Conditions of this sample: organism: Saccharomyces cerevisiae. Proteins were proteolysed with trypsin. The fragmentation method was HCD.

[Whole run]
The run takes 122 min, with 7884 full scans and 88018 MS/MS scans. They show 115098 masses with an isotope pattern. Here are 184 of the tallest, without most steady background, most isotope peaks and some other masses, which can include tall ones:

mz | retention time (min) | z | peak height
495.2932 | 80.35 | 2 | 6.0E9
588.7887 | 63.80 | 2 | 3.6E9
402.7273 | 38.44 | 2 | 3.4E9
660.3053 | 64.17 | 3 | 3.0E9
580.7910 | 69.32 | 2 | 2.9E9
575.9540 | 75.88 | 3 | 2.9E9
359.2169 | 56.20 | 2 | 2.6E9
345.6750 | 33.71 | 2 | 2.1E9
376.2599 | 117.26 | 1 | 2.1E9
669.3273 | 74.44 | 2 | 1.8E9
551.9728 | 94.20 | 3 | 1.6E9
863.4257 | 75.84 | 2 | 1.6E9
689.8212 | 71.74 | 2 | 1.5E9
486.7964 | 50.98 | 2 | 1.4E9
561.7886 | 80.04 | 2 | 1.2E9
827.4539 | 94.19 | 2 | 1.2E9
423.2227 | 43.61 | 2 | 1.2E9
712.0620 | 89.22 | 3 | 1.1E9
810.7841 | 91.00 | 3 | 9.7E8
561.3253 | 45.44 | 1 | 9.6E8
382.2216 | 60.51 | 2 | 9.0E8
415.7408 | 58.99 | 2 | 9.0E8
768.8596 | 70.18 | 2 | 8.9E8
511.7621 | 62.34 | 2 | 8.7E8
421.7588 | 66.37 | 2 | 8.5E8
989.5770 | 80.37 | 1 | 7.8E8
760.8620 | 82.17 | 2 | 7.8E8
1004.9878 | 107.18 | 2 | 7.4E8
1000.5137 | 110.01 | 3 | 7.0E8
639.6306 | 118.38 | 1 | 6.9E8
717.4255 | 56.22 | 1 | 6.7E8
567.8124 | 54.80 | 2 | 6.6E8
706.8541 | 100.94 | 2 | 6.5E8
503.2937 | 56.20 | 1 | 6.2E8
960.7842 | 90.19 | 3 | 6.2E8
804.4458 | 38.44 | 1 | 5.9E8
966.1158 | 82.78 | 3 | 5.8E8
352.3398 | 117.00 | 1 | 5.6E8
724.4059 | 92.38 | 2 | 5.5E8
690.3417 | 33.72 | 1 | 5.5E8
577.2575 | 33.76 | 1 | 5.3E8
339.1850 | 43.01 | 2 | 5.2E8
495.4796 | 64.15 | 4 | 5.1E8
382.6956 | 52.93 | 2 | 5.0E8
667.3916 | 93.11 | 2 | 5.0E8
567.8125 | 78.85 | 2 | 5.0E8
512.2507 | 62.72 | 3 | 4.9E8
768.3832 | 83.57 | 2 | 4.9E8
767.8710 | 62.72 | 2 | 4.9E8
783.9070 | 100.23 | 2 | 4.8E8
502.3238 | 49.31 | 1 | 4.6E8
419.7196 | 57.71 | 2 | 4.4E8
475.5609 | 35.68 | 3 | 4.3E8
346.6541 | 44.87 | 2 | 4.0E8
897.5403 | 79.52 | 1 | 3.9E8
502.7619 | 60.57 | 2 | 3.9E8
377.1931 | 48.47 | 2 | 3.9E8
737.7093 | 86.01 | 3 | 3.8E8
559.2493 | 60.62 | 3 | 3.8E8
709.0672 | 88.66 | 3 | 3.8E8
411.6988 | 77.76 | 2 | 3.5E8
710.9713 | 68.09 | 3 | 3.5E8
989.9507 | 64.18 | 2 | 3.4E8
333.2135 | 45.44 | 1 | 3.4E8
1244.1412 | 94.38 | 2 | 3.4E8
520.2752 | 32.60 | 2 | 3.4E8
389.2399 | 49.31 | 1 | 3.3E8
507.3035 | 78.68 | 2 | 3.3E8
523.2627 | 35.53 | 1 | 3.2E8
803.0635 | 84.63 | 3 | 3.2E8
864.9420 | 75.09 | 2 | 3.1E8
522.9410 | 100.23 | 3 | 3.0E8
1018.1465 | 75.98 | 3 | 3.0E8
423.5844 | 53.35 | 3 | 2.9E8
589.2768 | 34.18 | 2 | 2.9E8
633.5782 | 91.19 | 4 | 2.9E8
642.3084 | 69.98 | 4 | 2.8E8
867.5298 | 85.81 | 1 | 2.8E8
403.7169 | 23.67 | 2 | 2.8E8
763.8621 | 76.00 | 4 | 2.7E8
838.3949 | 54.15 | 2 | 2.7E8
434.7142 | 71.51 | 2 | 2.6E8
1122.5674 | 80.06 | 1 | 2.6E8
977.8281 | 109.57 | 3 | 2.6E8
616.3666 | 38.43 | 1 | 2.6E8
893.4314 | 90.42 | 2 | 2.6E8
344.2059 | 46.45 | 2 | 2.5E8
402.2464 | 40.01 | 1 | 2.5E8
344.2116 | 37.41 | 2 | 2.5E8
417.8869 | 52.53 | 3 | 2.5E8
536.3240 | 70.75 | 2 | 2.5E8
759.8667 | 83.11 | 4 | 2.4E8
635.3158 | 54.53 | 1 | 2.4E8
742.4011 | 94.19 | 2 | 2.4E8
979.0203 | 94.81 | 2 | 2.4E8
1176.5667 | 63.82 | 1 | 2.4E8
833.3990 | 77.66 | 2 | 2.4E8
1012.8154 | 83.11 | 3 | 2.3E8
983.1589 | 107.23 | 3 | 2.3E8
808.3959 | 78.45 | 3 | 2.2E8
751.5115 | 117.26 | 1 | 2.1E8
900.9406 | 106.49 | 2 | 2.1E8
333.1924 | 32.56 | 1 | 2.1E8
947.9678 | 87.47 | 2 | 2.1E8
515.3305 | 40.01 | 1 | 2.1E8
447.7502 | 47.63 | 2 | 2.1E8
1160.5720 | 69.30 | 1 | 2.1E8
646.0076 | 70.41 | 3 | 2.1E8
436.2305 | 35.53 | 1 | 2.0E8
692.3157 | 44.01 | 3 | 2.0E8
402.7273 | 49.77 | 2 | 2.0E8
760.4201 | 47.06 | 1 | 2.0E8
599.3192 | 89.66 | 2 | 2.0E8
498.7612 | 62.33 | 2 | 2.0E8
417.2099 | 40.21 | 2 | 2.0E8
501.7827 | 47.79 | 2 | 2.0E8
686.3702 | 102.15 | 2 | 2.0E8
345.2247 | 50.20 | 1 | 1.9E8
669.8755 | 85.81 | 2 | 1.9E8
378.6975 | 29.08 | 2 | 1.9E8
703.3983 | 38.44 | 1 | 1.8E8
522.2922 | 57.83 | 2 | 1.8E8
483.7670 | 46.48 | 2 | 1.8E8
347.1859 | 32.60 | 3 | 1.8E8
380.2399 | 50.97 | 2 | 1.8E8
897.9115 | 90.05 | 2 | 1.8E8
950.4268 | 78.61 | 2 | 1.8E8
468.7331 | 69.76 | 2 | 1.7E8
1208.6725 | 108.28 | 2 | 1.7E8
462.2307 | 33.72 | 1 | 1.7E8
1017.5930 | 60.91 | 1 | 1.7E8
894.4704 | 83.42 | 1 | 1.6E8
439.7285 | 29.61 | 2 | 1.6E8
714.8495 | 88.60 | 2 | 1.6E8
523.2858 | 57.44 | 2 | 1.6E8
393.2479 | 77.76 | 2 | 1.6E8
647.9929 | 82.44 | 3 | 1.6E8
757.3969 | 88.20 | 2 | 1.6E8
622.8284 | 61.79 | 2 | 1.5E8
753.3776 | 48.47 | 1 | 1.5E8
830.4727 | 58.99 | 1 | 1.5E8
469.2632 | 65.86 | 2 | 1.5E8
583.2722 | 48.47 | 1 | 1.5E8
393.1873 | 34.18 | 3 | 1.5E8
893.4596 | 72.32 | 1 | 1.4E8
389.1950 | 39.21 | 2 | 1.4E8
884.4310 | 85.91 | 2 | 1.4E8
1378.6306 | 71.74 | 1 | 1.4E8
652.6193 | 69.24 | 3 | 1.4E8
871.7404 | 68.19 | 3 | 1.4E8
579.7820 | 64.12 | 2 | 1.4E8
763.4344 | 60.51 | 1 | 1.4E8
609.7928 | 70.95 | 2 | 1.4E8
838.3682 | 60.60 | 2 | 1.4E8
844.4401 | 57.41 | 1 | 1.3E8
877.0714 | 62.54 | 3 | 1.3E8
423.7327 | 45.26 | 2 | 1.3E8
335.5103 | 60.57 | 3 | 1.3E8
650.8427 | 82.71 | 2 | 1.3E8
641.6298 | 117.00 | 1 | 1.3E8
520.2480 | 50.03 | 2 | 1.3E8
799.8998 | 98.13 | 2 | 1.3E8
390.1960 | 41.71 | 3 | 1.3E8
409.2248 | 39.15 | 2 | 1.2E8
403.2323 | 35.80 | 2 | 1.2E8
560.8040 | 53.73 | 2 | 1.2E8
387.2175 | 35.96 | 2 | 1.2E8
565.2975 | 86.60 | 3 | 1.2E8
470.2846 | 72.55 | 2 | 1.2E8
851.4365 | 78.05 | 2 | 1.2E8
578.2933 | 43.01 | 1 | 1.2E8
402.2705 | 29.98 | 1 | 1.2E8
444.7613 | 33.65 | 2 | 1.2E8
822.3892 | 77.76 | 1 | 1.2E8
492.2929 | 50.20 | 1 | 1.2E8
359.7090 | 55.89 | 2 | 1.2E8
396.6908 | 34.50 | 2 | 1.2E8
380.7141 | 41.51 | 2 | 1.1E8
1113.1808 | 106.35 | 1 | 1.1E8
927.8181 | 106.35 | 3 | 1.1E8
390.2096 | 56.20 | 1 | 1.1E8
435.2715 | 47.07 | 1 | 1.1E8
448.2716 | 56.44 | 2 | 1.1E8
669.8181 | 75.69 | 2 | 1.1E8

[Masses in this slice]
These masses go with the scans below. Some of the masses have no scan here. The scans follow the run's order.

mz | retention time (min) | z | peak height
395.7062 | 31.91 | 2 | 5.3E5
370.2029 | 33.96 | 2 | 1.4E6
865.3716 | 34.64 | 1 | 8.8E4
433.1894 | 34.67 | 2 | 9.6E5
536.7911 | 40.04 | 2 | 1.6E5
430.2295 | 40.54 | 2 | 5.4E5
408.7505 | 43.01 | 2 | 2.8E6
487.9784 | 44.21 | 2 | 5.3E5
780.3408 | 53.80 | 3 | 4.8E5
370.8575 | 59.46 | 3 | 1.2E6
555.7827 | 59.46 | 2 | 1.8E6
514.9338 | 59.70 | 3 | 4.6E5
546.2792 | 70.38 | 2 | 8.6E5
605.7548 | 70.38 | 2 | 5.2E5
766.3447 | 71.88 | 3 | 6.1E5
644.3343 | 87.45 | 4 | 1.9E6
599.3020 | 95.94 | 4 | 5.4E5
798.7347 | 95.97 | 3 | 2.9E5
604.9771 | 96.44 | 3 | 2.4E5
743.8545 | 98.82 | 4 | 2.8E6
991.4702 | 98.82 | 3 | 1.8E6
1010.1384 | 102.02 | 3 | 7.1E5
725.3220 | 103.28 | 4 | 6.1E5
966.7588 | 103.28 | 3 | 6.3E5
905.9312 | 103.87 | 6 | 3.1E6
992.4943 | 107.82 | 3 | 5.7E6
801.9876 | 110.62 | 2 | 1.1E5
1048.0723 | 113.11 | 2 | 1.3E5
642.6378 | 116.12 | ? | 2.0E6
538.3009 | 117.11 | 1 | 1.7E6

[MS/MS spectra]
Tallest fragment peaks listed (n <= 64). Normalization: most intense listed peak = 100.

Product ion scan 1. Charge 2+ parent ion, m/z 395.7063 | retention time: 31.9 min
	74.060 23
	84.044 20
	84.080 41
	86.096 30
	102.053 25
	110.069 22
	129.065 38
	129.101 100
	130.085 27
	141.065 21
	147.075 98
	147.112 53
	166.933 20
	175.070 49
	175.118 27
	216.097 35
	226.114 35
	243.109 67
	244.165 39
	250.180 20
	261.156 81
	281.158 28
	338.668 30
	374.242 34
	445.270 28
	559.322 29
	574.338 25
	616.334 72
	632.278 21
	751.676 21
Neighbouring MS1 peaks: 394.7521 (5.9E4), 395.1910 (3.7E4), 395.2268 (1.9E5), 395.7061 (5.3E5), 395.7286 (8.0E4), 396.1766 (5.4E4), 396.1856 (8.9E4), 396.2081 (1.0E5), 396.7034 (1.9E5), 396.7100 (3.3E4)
Possible peptides:
#1 SSGNALNK (very strong)
Identified fragments: imm K-NH3 = 84.080, imm L/I = 86.096, y1-H2O = 129.101, y1-NH3 = 130.085, a2 = 147.075, y1 = 147.112, b2 = 175.070, GNA internal = 243.109, y2 = 261.156, y3 = 374.242, y4 = 445.270, y5 = 559.322, y6 = 616.334

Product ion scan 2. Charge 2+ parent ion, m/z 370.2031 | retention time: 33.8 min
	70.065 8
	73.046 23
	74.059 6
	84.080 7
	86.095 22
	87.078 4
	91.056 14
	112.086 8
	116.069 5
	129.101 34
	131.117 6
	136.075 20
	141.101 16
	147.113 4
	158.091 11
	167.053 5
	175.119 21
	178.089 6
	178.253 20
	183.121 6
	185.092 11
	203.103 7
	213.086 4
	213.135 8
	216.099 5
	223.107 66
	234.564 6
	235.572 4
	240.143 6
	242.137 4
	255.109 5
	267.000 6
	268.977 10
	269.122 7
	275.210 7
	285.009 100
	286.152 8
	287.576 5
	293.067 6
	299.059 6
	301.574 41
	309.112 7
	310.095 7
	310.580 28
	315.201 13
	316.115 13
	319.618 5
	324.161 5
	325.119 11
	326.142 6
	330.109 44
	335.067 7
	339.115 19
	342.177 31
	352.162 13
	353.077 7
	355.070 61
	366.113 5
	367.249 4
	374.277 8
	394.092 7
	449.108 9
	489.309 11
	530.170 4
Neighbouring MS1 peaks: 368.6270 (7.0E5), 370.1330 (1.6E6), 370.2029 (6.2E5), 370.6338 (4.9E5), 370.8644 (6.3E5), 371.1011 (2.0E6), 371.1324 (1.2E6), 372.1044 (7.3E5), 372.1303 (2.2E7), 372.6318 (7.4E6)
Possible peptides:
#1 KVSTTGF (strong)
Identified fragments: imm T = 74.059, imm K-NH3 = 84.080, y2 = 223.107, b3 = 315.201, y3 = 324.161

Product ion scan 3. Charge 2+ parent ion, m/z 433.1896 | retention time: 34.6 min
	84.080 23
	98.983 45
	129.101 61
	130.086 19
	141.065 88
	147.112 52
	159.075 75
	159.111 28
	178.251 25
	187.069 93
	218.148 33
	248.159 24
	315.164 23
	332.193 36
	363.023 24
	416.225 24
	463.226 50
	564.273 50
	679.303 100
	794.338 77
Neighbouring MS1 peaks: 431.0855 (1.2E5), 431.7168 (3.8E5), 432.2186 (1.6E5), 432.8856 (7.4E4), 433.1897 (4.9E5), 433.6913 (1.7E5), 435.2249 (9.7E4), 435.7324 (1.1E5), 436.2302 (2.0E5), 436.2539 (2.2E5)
Possible peptides:
#1 ADDTMNAK (very strong)
Identified fragments: imm K-NH3 = 84.080, y1-H2O = 129.101, y1-NH3 = 130.086, y1 = 147.112, a2 = 159.075, b2 = 187.069, y2 = 218.148, y3-NH3 = 315.164, y3 = 332.193, y4 = 463.226, y5 = 564.273, y6 = 679.303, y7 = 794.338

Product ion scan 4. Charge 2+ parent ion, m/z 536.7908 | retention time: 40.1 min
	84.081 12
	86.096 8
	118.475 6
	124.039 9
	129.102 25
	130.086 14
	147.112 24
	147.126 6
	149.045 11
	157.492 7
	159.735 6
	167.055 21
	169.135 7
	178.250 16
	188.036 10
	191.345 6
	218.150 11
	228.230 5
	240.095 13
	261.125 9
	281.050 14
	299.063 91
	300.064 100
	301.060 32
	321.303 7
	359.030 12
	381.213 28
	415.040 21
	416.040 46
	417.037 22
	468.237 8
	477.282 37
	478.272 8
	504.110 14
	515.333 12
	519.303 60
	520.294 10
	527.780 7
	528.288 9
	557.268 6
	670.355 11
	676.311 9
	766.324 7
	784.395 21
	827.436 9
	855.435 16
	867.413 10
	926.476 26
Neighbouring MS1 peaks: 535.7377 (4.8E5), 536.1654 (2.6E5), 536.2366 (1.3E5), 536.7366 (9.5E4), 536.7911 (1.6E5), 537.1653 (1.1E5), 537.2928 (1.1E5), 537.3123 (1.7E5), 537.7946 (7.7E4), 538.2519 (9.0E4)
Possible peptides:
#1 AREEALNAAK (very strong)
Identified fragments: imm K-NH3 = 84.081, imm L/I = 86.096, y1-H2O = 129.102, y1-NH3 = 130.086, y1 = 147.112, y2 = 218.150, prec-H2O(2+) = 527.780, b5 = 557.268, b6 = 670.355, b7 = 784.395, y8-H2O = 827.436, b8 = 855.435, b9 = 926.476

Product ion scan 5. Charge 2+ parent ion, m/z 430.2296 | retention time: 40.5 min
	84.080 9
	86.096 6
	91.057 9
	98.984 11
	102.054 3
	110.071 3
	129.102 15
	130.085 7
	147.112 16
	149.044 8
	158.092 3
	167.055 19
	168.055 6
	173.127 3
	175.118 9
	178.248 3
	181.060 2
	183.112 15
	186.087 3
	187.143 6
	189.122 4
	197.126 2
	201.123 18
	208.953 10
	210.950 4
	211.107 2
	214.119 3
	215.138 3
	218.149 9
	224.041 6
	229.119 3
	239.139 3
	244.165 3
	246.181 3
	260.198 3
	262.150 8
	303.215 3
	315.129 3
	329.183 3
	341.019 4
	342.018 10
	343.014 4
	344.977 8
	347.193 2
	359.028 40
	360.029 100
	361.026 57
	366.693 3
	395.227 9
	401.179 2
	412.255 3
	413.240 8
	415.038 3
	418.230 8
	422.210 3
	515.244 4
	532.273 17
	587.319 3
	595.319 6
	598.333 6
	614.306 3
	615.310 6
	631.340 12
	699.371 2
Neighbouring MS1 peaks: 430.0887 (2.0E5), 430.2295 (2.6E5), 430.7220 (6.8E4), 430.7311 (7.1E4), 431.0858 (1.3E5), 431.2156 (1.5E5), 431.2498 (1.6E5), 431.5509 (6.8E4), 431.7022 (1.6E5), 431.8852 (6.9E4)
Possible peptides:
#1 EVVNAEAK (very strong)
Identified fragments: imm K-NH3 = 84.080, a1 = 102.054, y1-H2O = 129.102, y1-NH3 = 130.085, y1 = 147.112, a2 = 201.123, b2-H2O = 211.107, y2 = 218.149, b2 = 229.119, y3-H2O = 329.183, y3 = 347.193, y4 = 418.230, y5-NH3 = 515.244, y5 = 532.273, y6 = 631.340

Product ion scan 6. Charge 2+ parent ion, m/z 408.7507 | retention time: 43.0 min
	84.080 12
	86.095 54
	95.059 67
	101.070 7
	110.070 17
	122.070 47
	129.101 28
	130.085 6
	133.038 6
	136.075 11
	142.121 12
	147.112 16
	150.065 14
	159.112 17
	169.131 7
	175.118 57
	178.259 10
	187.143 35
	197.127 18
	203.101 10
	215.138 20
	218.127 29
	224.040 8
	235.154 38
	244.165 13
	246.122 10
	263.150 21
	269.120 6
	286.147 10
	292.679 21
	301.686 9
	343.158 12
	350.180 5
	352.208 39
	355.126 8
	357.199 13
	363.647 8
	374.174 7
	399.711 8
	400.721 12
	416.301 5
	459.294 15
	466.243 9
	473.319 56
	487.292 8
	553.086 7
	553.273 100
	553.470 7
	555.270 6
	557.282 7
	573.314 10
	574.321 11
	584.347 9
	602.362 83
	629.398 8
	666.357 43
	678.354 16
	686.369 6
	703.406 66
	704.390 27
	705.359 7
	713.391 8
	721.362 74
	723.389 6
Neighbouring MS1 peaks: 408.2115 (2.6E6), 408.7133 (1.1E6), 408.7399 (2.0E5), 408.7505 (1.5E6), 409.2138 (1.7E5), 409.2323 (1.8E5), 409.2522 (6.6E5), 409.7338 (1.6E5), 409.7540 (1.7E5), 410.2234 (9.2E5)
Possible peptides:
#1 LTEGLKR (moderate)
Identified fragments: imm K-NH3 = 84.080, imm L/I = 86.095, y1 = 175.118, a2 = 187.143, b2-H2O = 197.127, b2 = 215.138, y5-H2O(2+) = 292.679, y5(2+) = 301.686, y6(2+) = 352.208, y3 = 416.301, y4 = 473.319, y5-H2O = 584.347, y5 = 602.362, y6 = 703.406

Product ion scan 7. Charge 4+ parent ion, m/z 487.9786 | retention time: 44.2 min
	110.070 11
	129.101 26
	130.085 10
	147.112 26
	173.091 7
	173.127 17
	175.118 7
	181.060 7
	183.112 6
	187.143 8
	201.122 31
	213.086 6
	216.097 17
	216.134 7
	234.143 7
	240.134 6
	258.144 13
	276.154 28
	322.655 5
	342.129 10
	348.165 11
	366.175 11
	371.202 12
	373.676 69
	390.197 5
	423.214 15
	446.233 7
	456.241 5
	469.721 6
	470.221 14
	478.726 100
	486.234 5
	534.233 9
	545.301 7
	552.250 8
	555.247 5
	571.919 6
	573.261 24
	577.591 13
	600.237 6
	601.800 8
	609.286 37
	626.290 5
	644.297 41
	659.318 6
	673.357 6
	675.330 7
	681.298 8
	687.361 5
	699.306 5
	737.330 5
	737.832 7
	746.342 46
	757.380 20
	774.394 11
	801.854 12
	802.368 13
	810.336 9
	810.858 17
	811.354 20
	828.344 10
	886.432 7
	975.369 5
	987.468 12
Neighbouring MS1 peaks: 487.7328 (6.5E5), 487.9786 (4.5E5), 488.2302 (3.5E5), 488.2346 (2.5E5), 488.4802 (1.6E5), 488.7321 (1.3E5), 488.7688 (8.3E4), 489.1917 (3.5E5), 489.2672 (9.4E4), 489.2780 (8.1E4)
Possible peptides:
#1 LSQEC[+71.0371]DSKTEIASDHSK (strong)
Identified fragments: imm H = 110.070, y1-H2O = 129.101, y1-NH3 = 130.085, y1 = 147.112, a2 = 173.127, b2-H2O = 183.112, b2 = 201.122, y2-H2O = 216.134, y2 = 234.143, y6(2+) = 322.655, y3 = 371.202, y4 = 486.234, y5-H2O = 555.247, y5 = 573.261, y11(2+) = 601.800, y6-H2O = 626.290, y6 = 644.297, y12(2+) = 659.318, y13-H2O(2+) = 737.330, y13-NH3(2+) = 737.832, y13(2+) = 746.342, y7 = 757.380, y14-H2O(2+) = 801.854, y14(2+) = 810.858, y14(2+)+i = 811.354, y8 = 886.432, y9 = 987.468
Probable second peptide in the scan: EVHGEFEK (2+, m/z 487.73): y2 = 276.154, b3 = 366.175, y5 = 609.286, b6 = 699.306, b7 = 828.344

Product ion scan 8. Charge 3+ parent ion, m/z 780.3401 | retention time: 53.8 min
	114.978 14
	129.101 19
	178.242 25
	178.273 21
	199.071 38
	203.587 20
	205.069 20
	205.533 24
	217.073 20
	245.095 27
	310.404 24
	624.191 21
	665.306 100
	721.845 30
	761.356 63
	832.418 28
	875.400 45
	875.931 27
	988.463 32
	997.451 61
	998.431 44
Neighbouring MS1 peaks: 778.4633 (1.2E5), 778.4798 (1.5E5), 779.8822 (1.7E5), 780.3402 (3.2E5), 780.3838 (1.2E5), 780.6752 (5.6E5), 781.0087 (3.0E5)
Possible peptides: no peptide assigned

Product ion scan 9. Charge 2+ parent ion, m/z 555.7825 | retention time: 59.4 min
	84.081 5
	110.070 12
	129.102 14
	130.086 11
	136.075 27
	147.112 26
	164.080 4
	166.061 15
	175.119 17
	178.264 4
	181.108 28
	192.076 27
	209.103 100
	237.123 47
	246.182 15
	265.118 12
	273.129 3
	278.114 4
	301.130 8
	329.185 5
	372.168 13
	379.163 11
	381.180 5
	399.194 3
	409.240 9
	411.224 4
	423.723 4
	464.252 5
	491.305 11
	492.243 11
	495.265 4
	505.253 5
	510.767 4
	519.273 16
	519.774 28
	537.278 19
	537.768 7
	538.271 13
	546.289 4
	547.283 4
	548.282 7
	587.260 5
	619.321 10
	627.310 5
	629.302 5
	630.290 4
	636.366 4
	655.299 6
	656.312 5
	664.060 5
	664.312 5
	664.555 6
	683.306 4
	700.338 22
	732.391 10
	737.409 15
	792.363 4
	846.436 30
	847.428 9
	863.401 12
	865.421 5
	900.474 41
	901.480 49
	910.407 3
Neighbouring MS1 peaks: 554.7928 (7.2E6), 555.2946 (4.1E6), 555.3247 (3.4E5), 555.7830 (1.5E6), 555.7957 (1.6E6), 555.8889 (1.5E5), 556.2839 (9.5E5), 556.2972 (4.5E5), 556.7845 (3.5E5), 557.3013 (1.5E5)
Possible peptides:
#1 TYNLAHYTK (very strong)
Identified fragments: imm K-NH3 = 84.081, imm H = 110.070, y1-H2O = 129.102, y1-NH3 = 130.086, imm Y = 136.075, y1 = 147.112, a2 = 237.123, b2 = 265.118, AHY internal = 372.168, b3 = 379.163, y3 = 411.224, y7(2+) = 423.723, a4 = 464.252, b4 = 492.243, y8(2+) = 505.253, y4 = 548.282, y5 = 619.321, b6-NH3 = 683.306, b6 = 700.338, y6 = 732.391, y7 = 846.436, b7 = 863.401

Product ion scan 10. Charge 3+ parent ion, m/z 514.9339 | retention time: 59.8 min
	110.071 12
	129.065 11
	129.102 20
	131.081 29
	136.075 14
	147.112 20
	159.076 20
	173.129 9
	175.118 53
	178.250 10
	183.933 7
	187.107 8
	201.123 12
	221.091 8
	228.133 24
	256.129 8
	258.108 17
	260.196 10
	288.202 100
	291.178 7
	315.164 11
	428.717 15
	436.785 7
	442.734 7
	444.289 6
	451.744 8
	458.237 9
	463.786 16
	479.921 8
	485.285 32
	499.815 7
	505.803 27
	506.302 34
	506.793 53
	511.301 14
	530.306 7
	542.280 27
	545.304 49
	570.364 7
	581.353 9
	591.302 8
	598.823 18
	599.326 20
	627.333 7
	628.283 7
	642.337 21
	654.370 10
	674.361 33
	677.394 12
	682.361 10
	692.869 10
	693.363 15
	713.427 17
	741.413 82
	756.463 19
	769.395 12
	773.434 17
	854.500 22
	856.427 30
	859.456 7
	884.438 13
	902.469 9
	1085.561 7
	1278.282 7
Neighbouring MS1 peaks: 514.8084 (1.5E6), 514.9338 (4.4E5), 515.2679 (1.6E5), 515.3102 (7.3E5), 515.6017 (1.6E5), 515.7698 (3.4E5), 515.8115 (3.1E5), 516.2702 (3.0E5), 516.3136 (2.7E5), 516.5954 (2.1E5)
Possible peptides:
#1 SATSINLSSHPVSSR (very strong)
Identified fragments: imm H = 110.071, a2 = 131.081, b2 = 159.076, y1 = 175.118, SIN internal = 315.164, y8(2+) = 428.717, y10(2+) = 542.280, y5 = 545.304, y11(2+) = 598.823, y11(2+)+i = 599.326, y12(2+) = 642.337, y6 = 682.361, y7 = 769.395, y8 = 856.427

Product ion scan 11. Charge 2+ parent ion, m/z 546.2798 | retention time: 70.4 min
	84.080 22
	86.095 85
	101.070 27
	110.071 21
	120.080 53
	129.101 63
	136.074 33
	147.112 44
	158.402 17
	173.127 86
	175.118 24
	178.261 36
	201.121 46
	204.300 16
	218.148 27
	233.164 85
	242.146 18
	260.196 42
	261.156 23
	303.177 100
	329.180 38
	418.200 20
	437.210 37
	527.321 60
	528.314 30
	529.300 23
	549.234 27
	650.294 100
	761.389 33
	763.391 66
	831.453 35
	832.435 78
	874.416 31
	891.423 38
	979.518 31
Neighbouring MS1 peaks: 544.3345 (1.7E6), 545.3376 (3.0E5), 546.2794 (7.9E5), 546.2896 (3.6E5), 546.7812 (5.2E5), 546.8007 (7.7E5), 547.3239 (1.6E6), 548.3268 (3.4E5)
Possible peptides:
#1 SLQITMDQR (very strong)
Identified fragments: imm L/I = 86.095, imm Q = 101.070, a2 = 173.127, y1 = 175.118, b2 = 201.121, LQ internal = 242.146, y2 = 303.177, b3 = 329.180, y3 = 418.200, y7-H2O(2+) = 437.210, y4 = 549.234, y5 = 650.294, y6 = 763.391, y7-NH3 = 874.416, y7 = 891.423

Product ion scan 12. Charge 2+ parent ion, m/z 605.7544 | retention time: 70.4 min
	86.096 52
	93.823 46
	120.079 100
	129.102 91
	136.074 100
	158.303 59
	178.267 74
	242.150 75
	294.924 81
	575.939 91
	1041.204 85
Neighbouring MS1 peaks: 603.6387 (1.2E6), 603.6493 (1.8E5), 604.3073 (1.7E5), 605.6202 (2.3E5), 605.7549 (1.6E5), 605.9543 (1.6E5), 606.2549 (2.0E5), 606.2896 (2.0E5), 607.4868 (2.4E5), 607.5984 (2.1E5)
Possible peptides: no peptide assigned

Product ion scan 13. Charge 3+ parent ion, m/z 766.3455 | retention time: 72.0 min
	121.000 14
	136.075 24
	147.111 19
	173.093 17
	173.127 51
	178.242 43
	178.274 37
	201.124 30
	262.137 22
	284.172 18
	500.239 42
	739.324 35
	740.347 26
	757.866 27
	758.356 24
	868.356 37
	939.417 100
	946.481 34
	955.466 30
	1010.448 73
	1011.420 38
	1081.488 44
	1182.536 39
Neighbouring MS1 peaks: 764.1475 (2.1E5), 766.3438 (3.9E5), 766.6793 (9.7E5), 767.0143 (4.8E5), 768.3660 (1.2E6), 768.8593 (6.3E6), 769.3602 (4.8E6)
Possible peptides:
#1 SINNAEADSAAATAAAETM[+15.9949]TQDK (strong)
Identified fragments: y1 = 147.111, AT internal = 173.093, a2 = 173.127, b2 = 201.124, y2 = 262.137, b5 = 500.239, y6 = 739.324, y7 = 868.356, y8 = 939.417, y9 = 1010.448, y10 = 1081.488, y11 = 1182.536

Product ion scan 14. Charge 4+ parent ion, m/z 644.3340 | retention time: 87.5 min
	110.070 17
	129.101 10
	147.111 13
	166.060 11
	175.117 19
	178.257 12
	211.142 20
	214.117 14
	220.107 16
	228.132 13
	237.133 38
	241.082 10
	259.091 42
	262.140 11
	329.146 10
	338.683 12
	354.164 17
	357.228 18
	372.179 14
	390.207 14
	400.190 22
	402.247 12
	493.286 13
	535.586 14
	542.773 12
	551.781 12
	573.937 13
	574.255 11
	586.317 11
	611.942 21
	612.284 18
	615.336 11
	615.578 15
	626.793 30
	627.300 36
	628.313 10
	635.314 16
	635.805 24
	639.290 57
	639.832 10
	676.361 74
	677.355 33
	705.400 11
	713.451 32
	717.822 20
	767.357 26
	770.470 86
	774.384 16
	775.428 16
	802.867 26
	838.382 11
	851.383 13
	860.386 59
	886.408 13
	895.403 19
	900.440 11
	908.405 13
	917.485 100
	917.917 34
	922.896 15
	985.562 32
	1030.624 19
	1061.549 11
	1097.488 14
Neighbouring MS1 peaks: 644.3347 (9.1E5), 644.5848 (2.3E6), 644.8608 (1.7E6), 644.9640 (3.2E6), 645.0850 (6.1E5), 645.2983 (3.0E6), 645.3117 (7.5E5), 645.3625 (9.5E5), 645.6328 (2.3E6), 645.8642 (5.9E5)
Possible peptides:
#1 VHYLNPDHEFVHTPLVPFAVDK (strong)
Identified fragments: imm H = 110.070, y1-H2O = 129.101, y1 = 147.111, b2 = 237.133, y2 = 262.140, y6(2+) = 338.683, b3 = 400.190, y9(2+) = 493.286, prec-H2O(4+) = 639.832, y6 = 676.361, y7 = 775.428, b15(2+) = 900.440, y9 = 985.562

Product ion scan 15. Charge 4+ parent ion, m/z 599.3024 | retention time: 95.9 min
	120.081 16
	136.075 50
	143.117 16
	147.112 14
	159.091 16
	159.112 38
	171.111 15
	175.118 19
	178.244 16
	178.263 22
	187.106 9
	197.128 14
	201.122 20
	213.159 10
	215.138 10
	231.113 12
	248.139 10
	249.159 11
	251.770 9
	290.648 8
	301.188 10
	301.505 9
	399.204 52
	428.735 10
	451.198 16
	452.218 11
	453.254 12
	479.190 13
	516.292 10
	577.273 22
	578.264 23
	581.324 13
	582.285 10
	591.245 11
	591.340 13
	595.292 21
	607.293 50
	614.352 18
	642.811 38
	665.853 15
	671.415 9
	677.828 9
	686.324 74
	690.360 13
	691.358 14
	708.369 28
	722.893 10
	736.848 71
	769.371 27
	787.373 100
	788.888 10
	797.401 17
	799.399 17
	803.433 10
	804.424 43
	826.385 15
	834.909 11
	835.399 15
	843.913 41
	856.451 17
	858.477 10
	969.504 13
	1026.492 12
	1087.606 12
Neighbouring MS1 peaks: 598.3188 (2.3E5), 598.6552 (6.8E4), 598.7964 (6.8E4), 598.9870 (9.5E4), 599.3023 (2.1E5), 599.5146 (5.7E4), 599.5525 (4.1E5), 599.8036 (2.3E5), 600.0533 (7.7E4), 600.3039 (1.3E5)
Possible peptides:
#1 QFGYVILTTSAGIMDHEEARR (strong)
Identified fragments: imm F = 120.081, imm Y = 136.075, GI-CO internal = 143.117, GI internal = 171.111, y1 = 175.118, LT-H2O internal = 197.128, VI internal = 213.159, LT internal = 215.138, a2 = 248.139, y6(2+) = 399.204, b4-NH3 = 479.190, b5-H2O = 577.273, b5-NH3 = 578.264, b5 = 595.292, y10(2+) = 607.293, y11(2+) = 642.811, y12(2+) = 686.324, b6-H2O = 690.360, b6 = 708.369, y13(2+) = 736.848, y14(2+) = 787.373, y6 = 797.401, b7-NH3 = 804.424, y15-H2O(2+) = 834.909, y15-NH3(2+) = 835.399, y15(2+) = 843.913

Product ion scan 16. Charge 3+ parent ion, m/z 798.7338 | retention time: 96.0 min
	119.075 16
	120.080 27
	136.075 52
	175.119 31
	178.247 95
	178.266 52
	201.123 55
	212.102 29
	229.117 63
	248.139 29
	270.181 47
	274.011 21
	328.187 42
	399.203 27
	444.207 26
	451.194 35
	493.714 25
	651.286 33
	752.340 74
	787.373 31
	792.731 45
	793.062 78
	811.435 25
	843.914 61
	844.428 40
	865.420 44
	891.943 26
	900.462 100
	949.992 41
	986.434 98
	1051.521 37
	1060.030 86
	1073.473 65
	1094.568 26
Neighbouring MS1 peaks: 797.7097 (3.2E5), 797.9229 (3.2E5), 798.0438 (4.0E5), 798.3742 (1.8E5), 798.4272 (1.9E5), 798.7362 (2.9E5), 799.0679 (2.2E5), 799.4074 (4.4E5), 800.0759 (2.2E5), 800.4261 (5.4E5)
Same neutral mass as scan 15, in a different charge state and at about the same time. Recurring here: that scan's y1, y6(2+), y14(2+) and y15(2+).
Possible peptides:
#1 QFGYVILTTSAGIMDHEEARR (strong)
Identified fragments: imm F = 120.080, imm Y = 136.075, y1 = 175.119, a2 = 248.139, y6(2+) = 399.203, y14(2+) = 787.373, prec-H2O(3+) = 792.731, prec-NH3(3+) = 793.062, y15(2+) = 843.914, y16-NH3(2+) = 891.943, y16(2+) = 900.462, y17(2+) = 949.992, y19-NH3(2+) = 1051.521, y19(2+) = 1060.030

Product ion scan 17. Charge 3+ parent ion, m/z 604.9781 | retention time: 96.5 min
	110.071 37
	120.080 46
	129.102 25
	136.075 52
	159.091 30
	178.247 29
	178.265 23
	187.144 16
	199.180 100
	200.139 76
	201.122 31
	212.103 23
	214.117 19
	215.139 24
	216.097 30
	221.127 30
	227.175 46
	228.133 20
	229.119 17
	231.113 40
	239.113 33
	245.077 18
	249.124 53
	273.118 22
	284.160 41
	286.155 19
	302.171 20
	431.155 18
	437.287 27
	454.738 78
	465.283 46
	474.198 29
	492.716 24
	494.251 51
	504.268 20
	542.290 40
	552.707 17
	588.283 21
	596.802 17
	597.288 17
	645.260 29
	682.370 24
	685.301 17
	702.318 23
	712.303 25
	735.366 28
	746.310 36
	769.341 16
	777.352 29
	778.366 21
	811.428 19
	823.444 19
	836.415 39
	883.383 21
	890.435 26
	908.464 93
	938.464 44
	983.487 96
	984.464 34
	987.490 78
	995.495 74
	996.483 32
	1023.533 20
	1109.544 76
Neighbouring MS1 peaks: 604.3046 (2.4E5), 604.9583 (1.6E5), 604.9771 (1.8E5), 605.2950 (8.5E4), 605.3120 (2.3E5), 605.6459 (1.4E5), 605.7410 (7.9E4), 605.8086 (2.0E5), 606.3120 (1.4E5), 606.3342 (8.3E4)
Possible peptides: no reliable match

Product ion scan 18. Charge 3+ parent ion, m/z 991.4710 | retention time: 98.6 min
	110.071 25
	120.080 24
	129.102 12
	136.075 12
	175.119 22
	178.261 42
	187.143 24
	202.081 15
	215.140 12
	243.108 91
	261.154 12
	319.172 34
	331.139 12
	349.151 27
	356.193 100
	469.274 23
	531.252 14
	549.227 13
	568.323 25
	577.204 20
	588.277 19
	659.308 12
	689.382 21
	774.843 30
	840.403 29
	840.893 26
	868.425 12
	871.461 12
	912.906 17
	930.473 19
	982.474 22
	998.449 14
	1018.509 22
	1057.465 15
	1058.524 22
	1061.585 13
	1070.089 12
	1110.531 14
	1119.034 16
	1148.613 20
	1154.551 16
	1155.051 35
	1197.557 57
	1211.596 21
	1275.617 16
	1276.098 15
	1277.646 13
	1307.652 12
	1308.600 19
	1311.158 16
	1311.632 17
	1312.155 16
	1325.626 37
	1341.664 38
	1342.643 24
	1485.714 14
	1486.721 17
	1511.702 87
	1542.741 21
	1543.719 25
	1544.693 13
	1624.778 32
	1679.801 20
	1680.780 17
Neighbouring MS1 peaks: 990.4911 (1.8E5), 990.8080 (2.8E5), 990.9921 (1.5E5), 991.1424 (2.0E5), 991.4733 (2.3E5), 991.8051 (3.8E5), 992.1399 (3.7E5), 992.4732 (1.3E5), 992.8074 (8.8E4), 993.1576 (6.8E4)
Possible peptides:
#1 TLYHNLEFHYDDFESTTAVLDSINK (strong)
Identified fragments: imm H = 110.071, imm F = 120.080, y1-H2O = 129.102, imm Y = 136.075, a2 = 187.143, b2 = 215.140, y2 = 261.154, y6 = 689.382, b12(2+) = 774.843, b14(2+) = 912.906, b8 = 1018.509, b17(2+) = 1057.465, y10 = 1061.585, y11 = 1148.613, y12 = 1277.646
Probable second peptide in the scan: NQLIWQSQNNADFFVR (2+, m/z 990.49): y1 = 175.119, b2 = 243.108, b3 = 356.193, y4 = 568.323, y8 = 982.474, y9 = 1110.531, y11 = 1325.626, y12 = 1511.702

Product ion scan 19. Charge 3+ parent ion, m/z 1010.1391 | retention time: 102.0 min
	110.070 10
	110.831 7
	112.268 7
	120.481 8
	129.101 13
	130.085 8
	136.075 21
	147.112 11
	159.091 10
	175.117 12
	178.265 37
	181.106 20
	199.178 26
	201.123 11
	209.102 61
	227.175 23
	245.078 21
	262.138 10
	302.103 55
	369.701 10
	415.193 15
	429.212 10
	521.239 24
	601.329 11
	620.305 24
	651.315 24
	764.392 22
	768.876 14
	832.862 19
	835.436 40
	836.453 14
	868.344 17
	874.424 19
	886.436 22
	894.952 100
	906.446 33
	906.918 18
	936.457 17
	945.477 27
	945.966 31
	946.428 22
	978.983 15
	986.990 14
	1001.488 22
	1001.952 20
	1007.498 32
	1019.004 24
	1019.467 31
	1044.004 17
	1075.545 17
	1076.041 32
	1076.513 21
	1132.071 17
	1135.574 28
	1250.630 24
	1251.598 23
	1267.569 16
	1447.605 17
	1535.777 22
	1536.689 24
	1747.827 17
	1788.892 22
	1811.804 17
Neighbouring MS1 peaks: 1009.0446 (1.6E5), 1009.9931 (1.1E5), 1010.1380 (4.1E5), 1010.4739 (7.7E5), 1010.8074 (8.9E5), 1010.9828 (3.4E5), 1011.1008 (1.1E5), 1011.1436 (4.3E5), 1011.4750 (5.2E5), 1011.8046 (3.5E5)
Possible peptides:
#1 DEGYDWLIM[+15.9949]TPGVGLDDKGDALGQQYR (very strong)
Identified fragments: imm Y = 136.075, imm W = 159.091, y1 = 175.117, b2 = 245.078, b3 = 302.103, y5 = 651.315, y6 = 764.392, y7 = 835.436, y17-NH3(2+) = 886.436, y17(2+) = 894.952, y18-H2O(2+) = 936.457, y18(2+) = 945.477, y19-CH4SO(2+) = 986.990, y9 = 1007.498, y19(2+) = 1019.004, y20(2+) = 1075.545, y20(2+)+i = 1076.041, y21(2+) = 1132.071, y10 = 1135.574, y11 = 1250.630, y17 = 1788.892

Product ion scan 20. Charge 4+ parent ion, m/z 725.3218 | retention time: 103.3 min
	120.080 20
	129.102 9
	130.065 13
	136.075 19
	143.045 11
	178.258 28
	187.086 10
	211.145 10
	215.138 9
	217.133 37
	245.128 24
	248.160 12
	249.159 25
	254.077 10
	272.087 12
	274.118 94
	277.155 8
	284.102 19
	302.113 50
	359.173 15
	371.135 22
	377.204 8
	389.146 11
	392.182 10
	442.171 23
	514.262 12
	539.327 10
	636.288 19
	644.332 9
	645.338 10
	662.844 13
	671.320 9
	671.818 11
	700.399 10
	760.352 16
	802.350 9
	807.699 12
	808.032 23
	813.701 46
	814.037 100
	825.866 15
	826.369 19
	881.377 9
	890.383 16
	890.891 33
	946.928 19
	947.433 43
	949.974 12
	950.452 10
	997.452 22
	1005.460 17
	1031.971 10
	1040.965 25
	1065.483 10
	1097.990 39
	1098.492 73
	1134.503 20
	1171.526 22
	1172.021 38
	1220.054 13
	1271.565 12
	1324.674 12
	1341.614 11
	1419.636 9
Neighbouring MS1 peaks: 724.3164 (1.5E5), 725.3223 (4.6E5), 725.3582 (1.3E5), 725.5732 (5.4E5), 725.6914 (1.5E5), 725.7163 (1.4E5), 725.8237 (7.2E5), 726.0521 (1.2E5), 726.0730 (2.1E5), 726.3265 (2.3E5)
Possible peptides:
#1 DWSAPFNSTIEMTFHESQEFHETK (very strong)
Identified fragments: imm F = 120.080, y1-H2O = 129.102, TI internal = 215.138, PF-CO internal = 217.133, PF internal = 245.128, y2 = 248.160, a2 = 274.118, b2-H2O = 284.102, b2 = 302.113, PFN internal = 359.173, b3-H2O = 371.135, y3 = 377.204, b3 = 389.146, b4-H2O = 442.171, y4 = 514.262, y10(2+) = 636.288, y12(2+) = 760.352, y20(3+) = 813.701, y20(3+)+i = 814.037, y13(2+) = 825.866, y13(2+)+i = 826.369, y14-H2O(2+) = 881.377, y14(2+) = 890.383, y14(2+)+i = 890.891, y15(2+) = 946.928, y16(2+) = 997.452, y8 = 1005.460, y17-H2O(2+) = 1031.971, y17(2+) = 1040.965, y18(2+) = 1097.990, y18(2+)+i = 1098.492, y9 = 1134.503, y19(2+) = 1171.526, y19(2+)+i = 1172.021, y20(2+) = 1220.054, y10 = 1271.565

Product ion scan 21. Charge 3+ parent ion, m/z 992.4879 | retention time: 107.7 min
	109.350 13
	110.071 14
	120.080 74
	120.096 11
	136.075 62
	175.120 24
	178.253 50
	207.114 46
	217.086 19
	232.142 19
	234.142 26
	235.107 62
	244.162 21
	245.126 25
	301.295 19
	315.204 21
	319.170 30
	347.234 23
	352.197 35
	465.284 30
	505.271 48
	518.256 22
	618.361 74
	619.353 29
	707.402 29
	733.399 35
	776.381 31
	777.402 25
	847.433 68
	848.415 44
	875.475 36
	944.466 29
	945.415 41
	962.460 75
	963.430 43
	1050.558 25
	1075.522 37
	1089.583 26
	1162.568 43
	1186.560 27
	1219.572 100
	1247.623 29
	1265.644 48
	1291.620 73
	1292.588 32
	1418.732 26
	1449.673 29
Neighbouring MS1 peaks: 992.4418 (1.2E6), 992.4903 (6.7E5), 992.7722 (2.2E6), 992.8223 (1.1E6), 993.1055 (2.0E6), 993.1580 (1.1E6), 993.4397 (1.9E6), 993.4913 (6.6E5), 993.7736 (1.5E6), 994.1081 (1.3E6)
Possible peptides:
#1 TIHIIEVDESFDATLSDDVVDQWLSK (strong)
Identified fragments: imm H = 110.071, imm F = 120.080, y2 = 234.142, y3 = 347.234, b3 = 352.197, b4 = 465.284, b6 = 707.402, y6 = 776.381, y7 = 875.475, b9 = 1050.558, y10-H2O = 1186.560, y11 = 1291.620

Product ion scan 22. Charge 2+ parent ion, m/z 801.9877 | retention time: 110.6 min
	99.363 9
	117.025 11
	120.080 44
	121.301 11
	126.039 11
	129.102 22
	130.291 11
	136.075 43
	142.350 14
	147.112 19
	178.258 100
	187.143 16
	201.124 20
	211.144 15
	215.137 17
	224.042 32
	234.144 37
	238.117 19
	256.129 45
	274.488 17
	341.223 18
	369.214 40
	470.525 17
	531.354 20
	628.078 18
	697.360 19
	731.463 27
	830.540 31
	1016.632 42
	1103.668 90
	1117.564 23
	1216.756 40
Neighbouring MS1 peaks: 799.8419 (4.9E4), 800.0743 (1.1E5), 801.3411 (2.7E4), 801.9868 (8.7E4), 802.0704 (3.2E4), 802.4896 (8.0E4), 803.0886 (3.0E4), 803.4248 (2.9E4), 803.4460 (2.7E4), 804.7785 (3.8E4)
Possible peptides:
#1 ATTLLSSVVSLALLSK (very strong)
Identified fragments: y1-H2O = 129.102, y1 = 147.112, TL-CO internal = 187.143, LS internal = 201.124, TL internal = 215.137, y2 = 234.144, b3-H2O = 256.129, b4-H2O = 369.214, y5 = 531.354, y7 = 731.463, y8 = 830.540, y10 = 1016.632, y11 = 1103.668, y12 = 1216.756

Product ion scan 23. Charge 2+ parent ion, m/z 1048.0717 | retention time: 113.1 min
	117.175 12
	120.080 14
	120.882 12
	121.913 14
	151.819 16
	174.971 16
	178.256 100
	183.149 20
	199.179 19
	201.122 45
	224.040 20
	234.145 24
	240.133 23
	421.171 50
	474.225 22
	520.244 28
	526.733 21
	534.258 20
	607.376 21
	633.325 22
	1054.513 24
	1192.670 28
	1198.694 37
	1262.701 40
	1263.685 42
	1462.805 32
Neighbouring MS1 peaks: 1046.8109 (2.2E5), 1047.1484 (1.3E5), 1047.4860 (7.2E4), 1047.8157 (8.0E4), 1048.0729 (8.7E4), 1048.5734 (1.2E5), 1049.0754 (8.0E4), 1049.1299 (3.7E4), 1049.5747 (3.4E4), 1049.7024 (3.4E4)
Possible peptides:
#1 VTGFDITVASELM[+15.9949]AILALSK (strong)
Identified fragments: imm F = 120.080, b2 = 201.122, y2 = 234.145, b3-H2O = 240.133, TGFD internal = 421.171, b5 = 520.244, b6 = 633.325, y12 = 1262.701, y14 = 1462.805

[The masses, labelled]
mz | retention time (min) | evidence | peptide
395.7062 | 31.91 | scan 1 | SSGNALNK
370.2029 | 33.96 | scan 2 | KVSTTGF
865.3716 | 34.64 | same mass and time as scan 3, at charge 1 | ADDTMNAK
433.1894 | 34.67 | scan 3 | ADDTMNAK
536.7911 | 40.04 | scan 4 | AREEALNAAK
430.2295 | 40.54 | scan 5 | EVVNAEAK
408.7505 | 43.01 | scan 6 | LTEGLKR (uncertain)
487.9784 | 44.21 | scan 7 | LSQEC[+71.0371]DSKTEIASDHSK
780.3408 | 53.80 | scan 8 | not assigned
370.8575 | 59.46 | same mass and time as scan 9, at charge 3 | TYNLAHYTK
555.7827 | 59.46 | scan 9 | TYNLAHYTK
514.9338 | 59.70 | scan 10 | SATSINLSSHPVSSR
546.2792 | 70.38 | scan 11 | SLQITMDQR
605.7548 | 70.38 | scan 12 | not assigned
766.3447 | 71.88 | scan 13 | SINNAEADSAAATAAAETM[+15.9949]TQDK
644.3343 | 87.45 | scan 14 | VHYLNPDHEFVHTPLVPFAVDK
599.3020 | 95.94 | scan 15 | QFGYVILTTSAGIMDHEEARR
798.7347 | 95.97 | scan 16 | QFGYVILTTSAGIMDHEEARR
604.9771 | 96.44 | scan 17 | not assigned
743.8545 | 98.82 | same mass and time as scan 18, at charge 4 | TLYHNLEFHYDDFESTTAVLDSINK
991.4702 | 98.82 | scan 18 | TLYHNLEFHYDDFESTTAVLDSINK
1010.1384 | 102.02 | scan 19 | DEGYDWLIM[+15.9949]TPGVGLDDKGDALGQQYR
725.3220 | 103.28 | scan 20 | DWSAPFNSTIEMTFHESQEFHETK
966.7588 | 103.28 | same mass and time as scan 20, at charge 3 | DWSAPFNSTIEMTFHESQEFHETK
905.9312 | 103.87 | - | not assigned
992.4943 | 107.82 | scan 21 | TIHIIEVDESFDATLSDDVVDQWLSK
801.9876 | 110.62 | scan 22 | ATTLLSSVVSLALLSK
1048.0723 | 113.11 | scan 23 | VTGFDITVASELM[+15.9949]AILALSK
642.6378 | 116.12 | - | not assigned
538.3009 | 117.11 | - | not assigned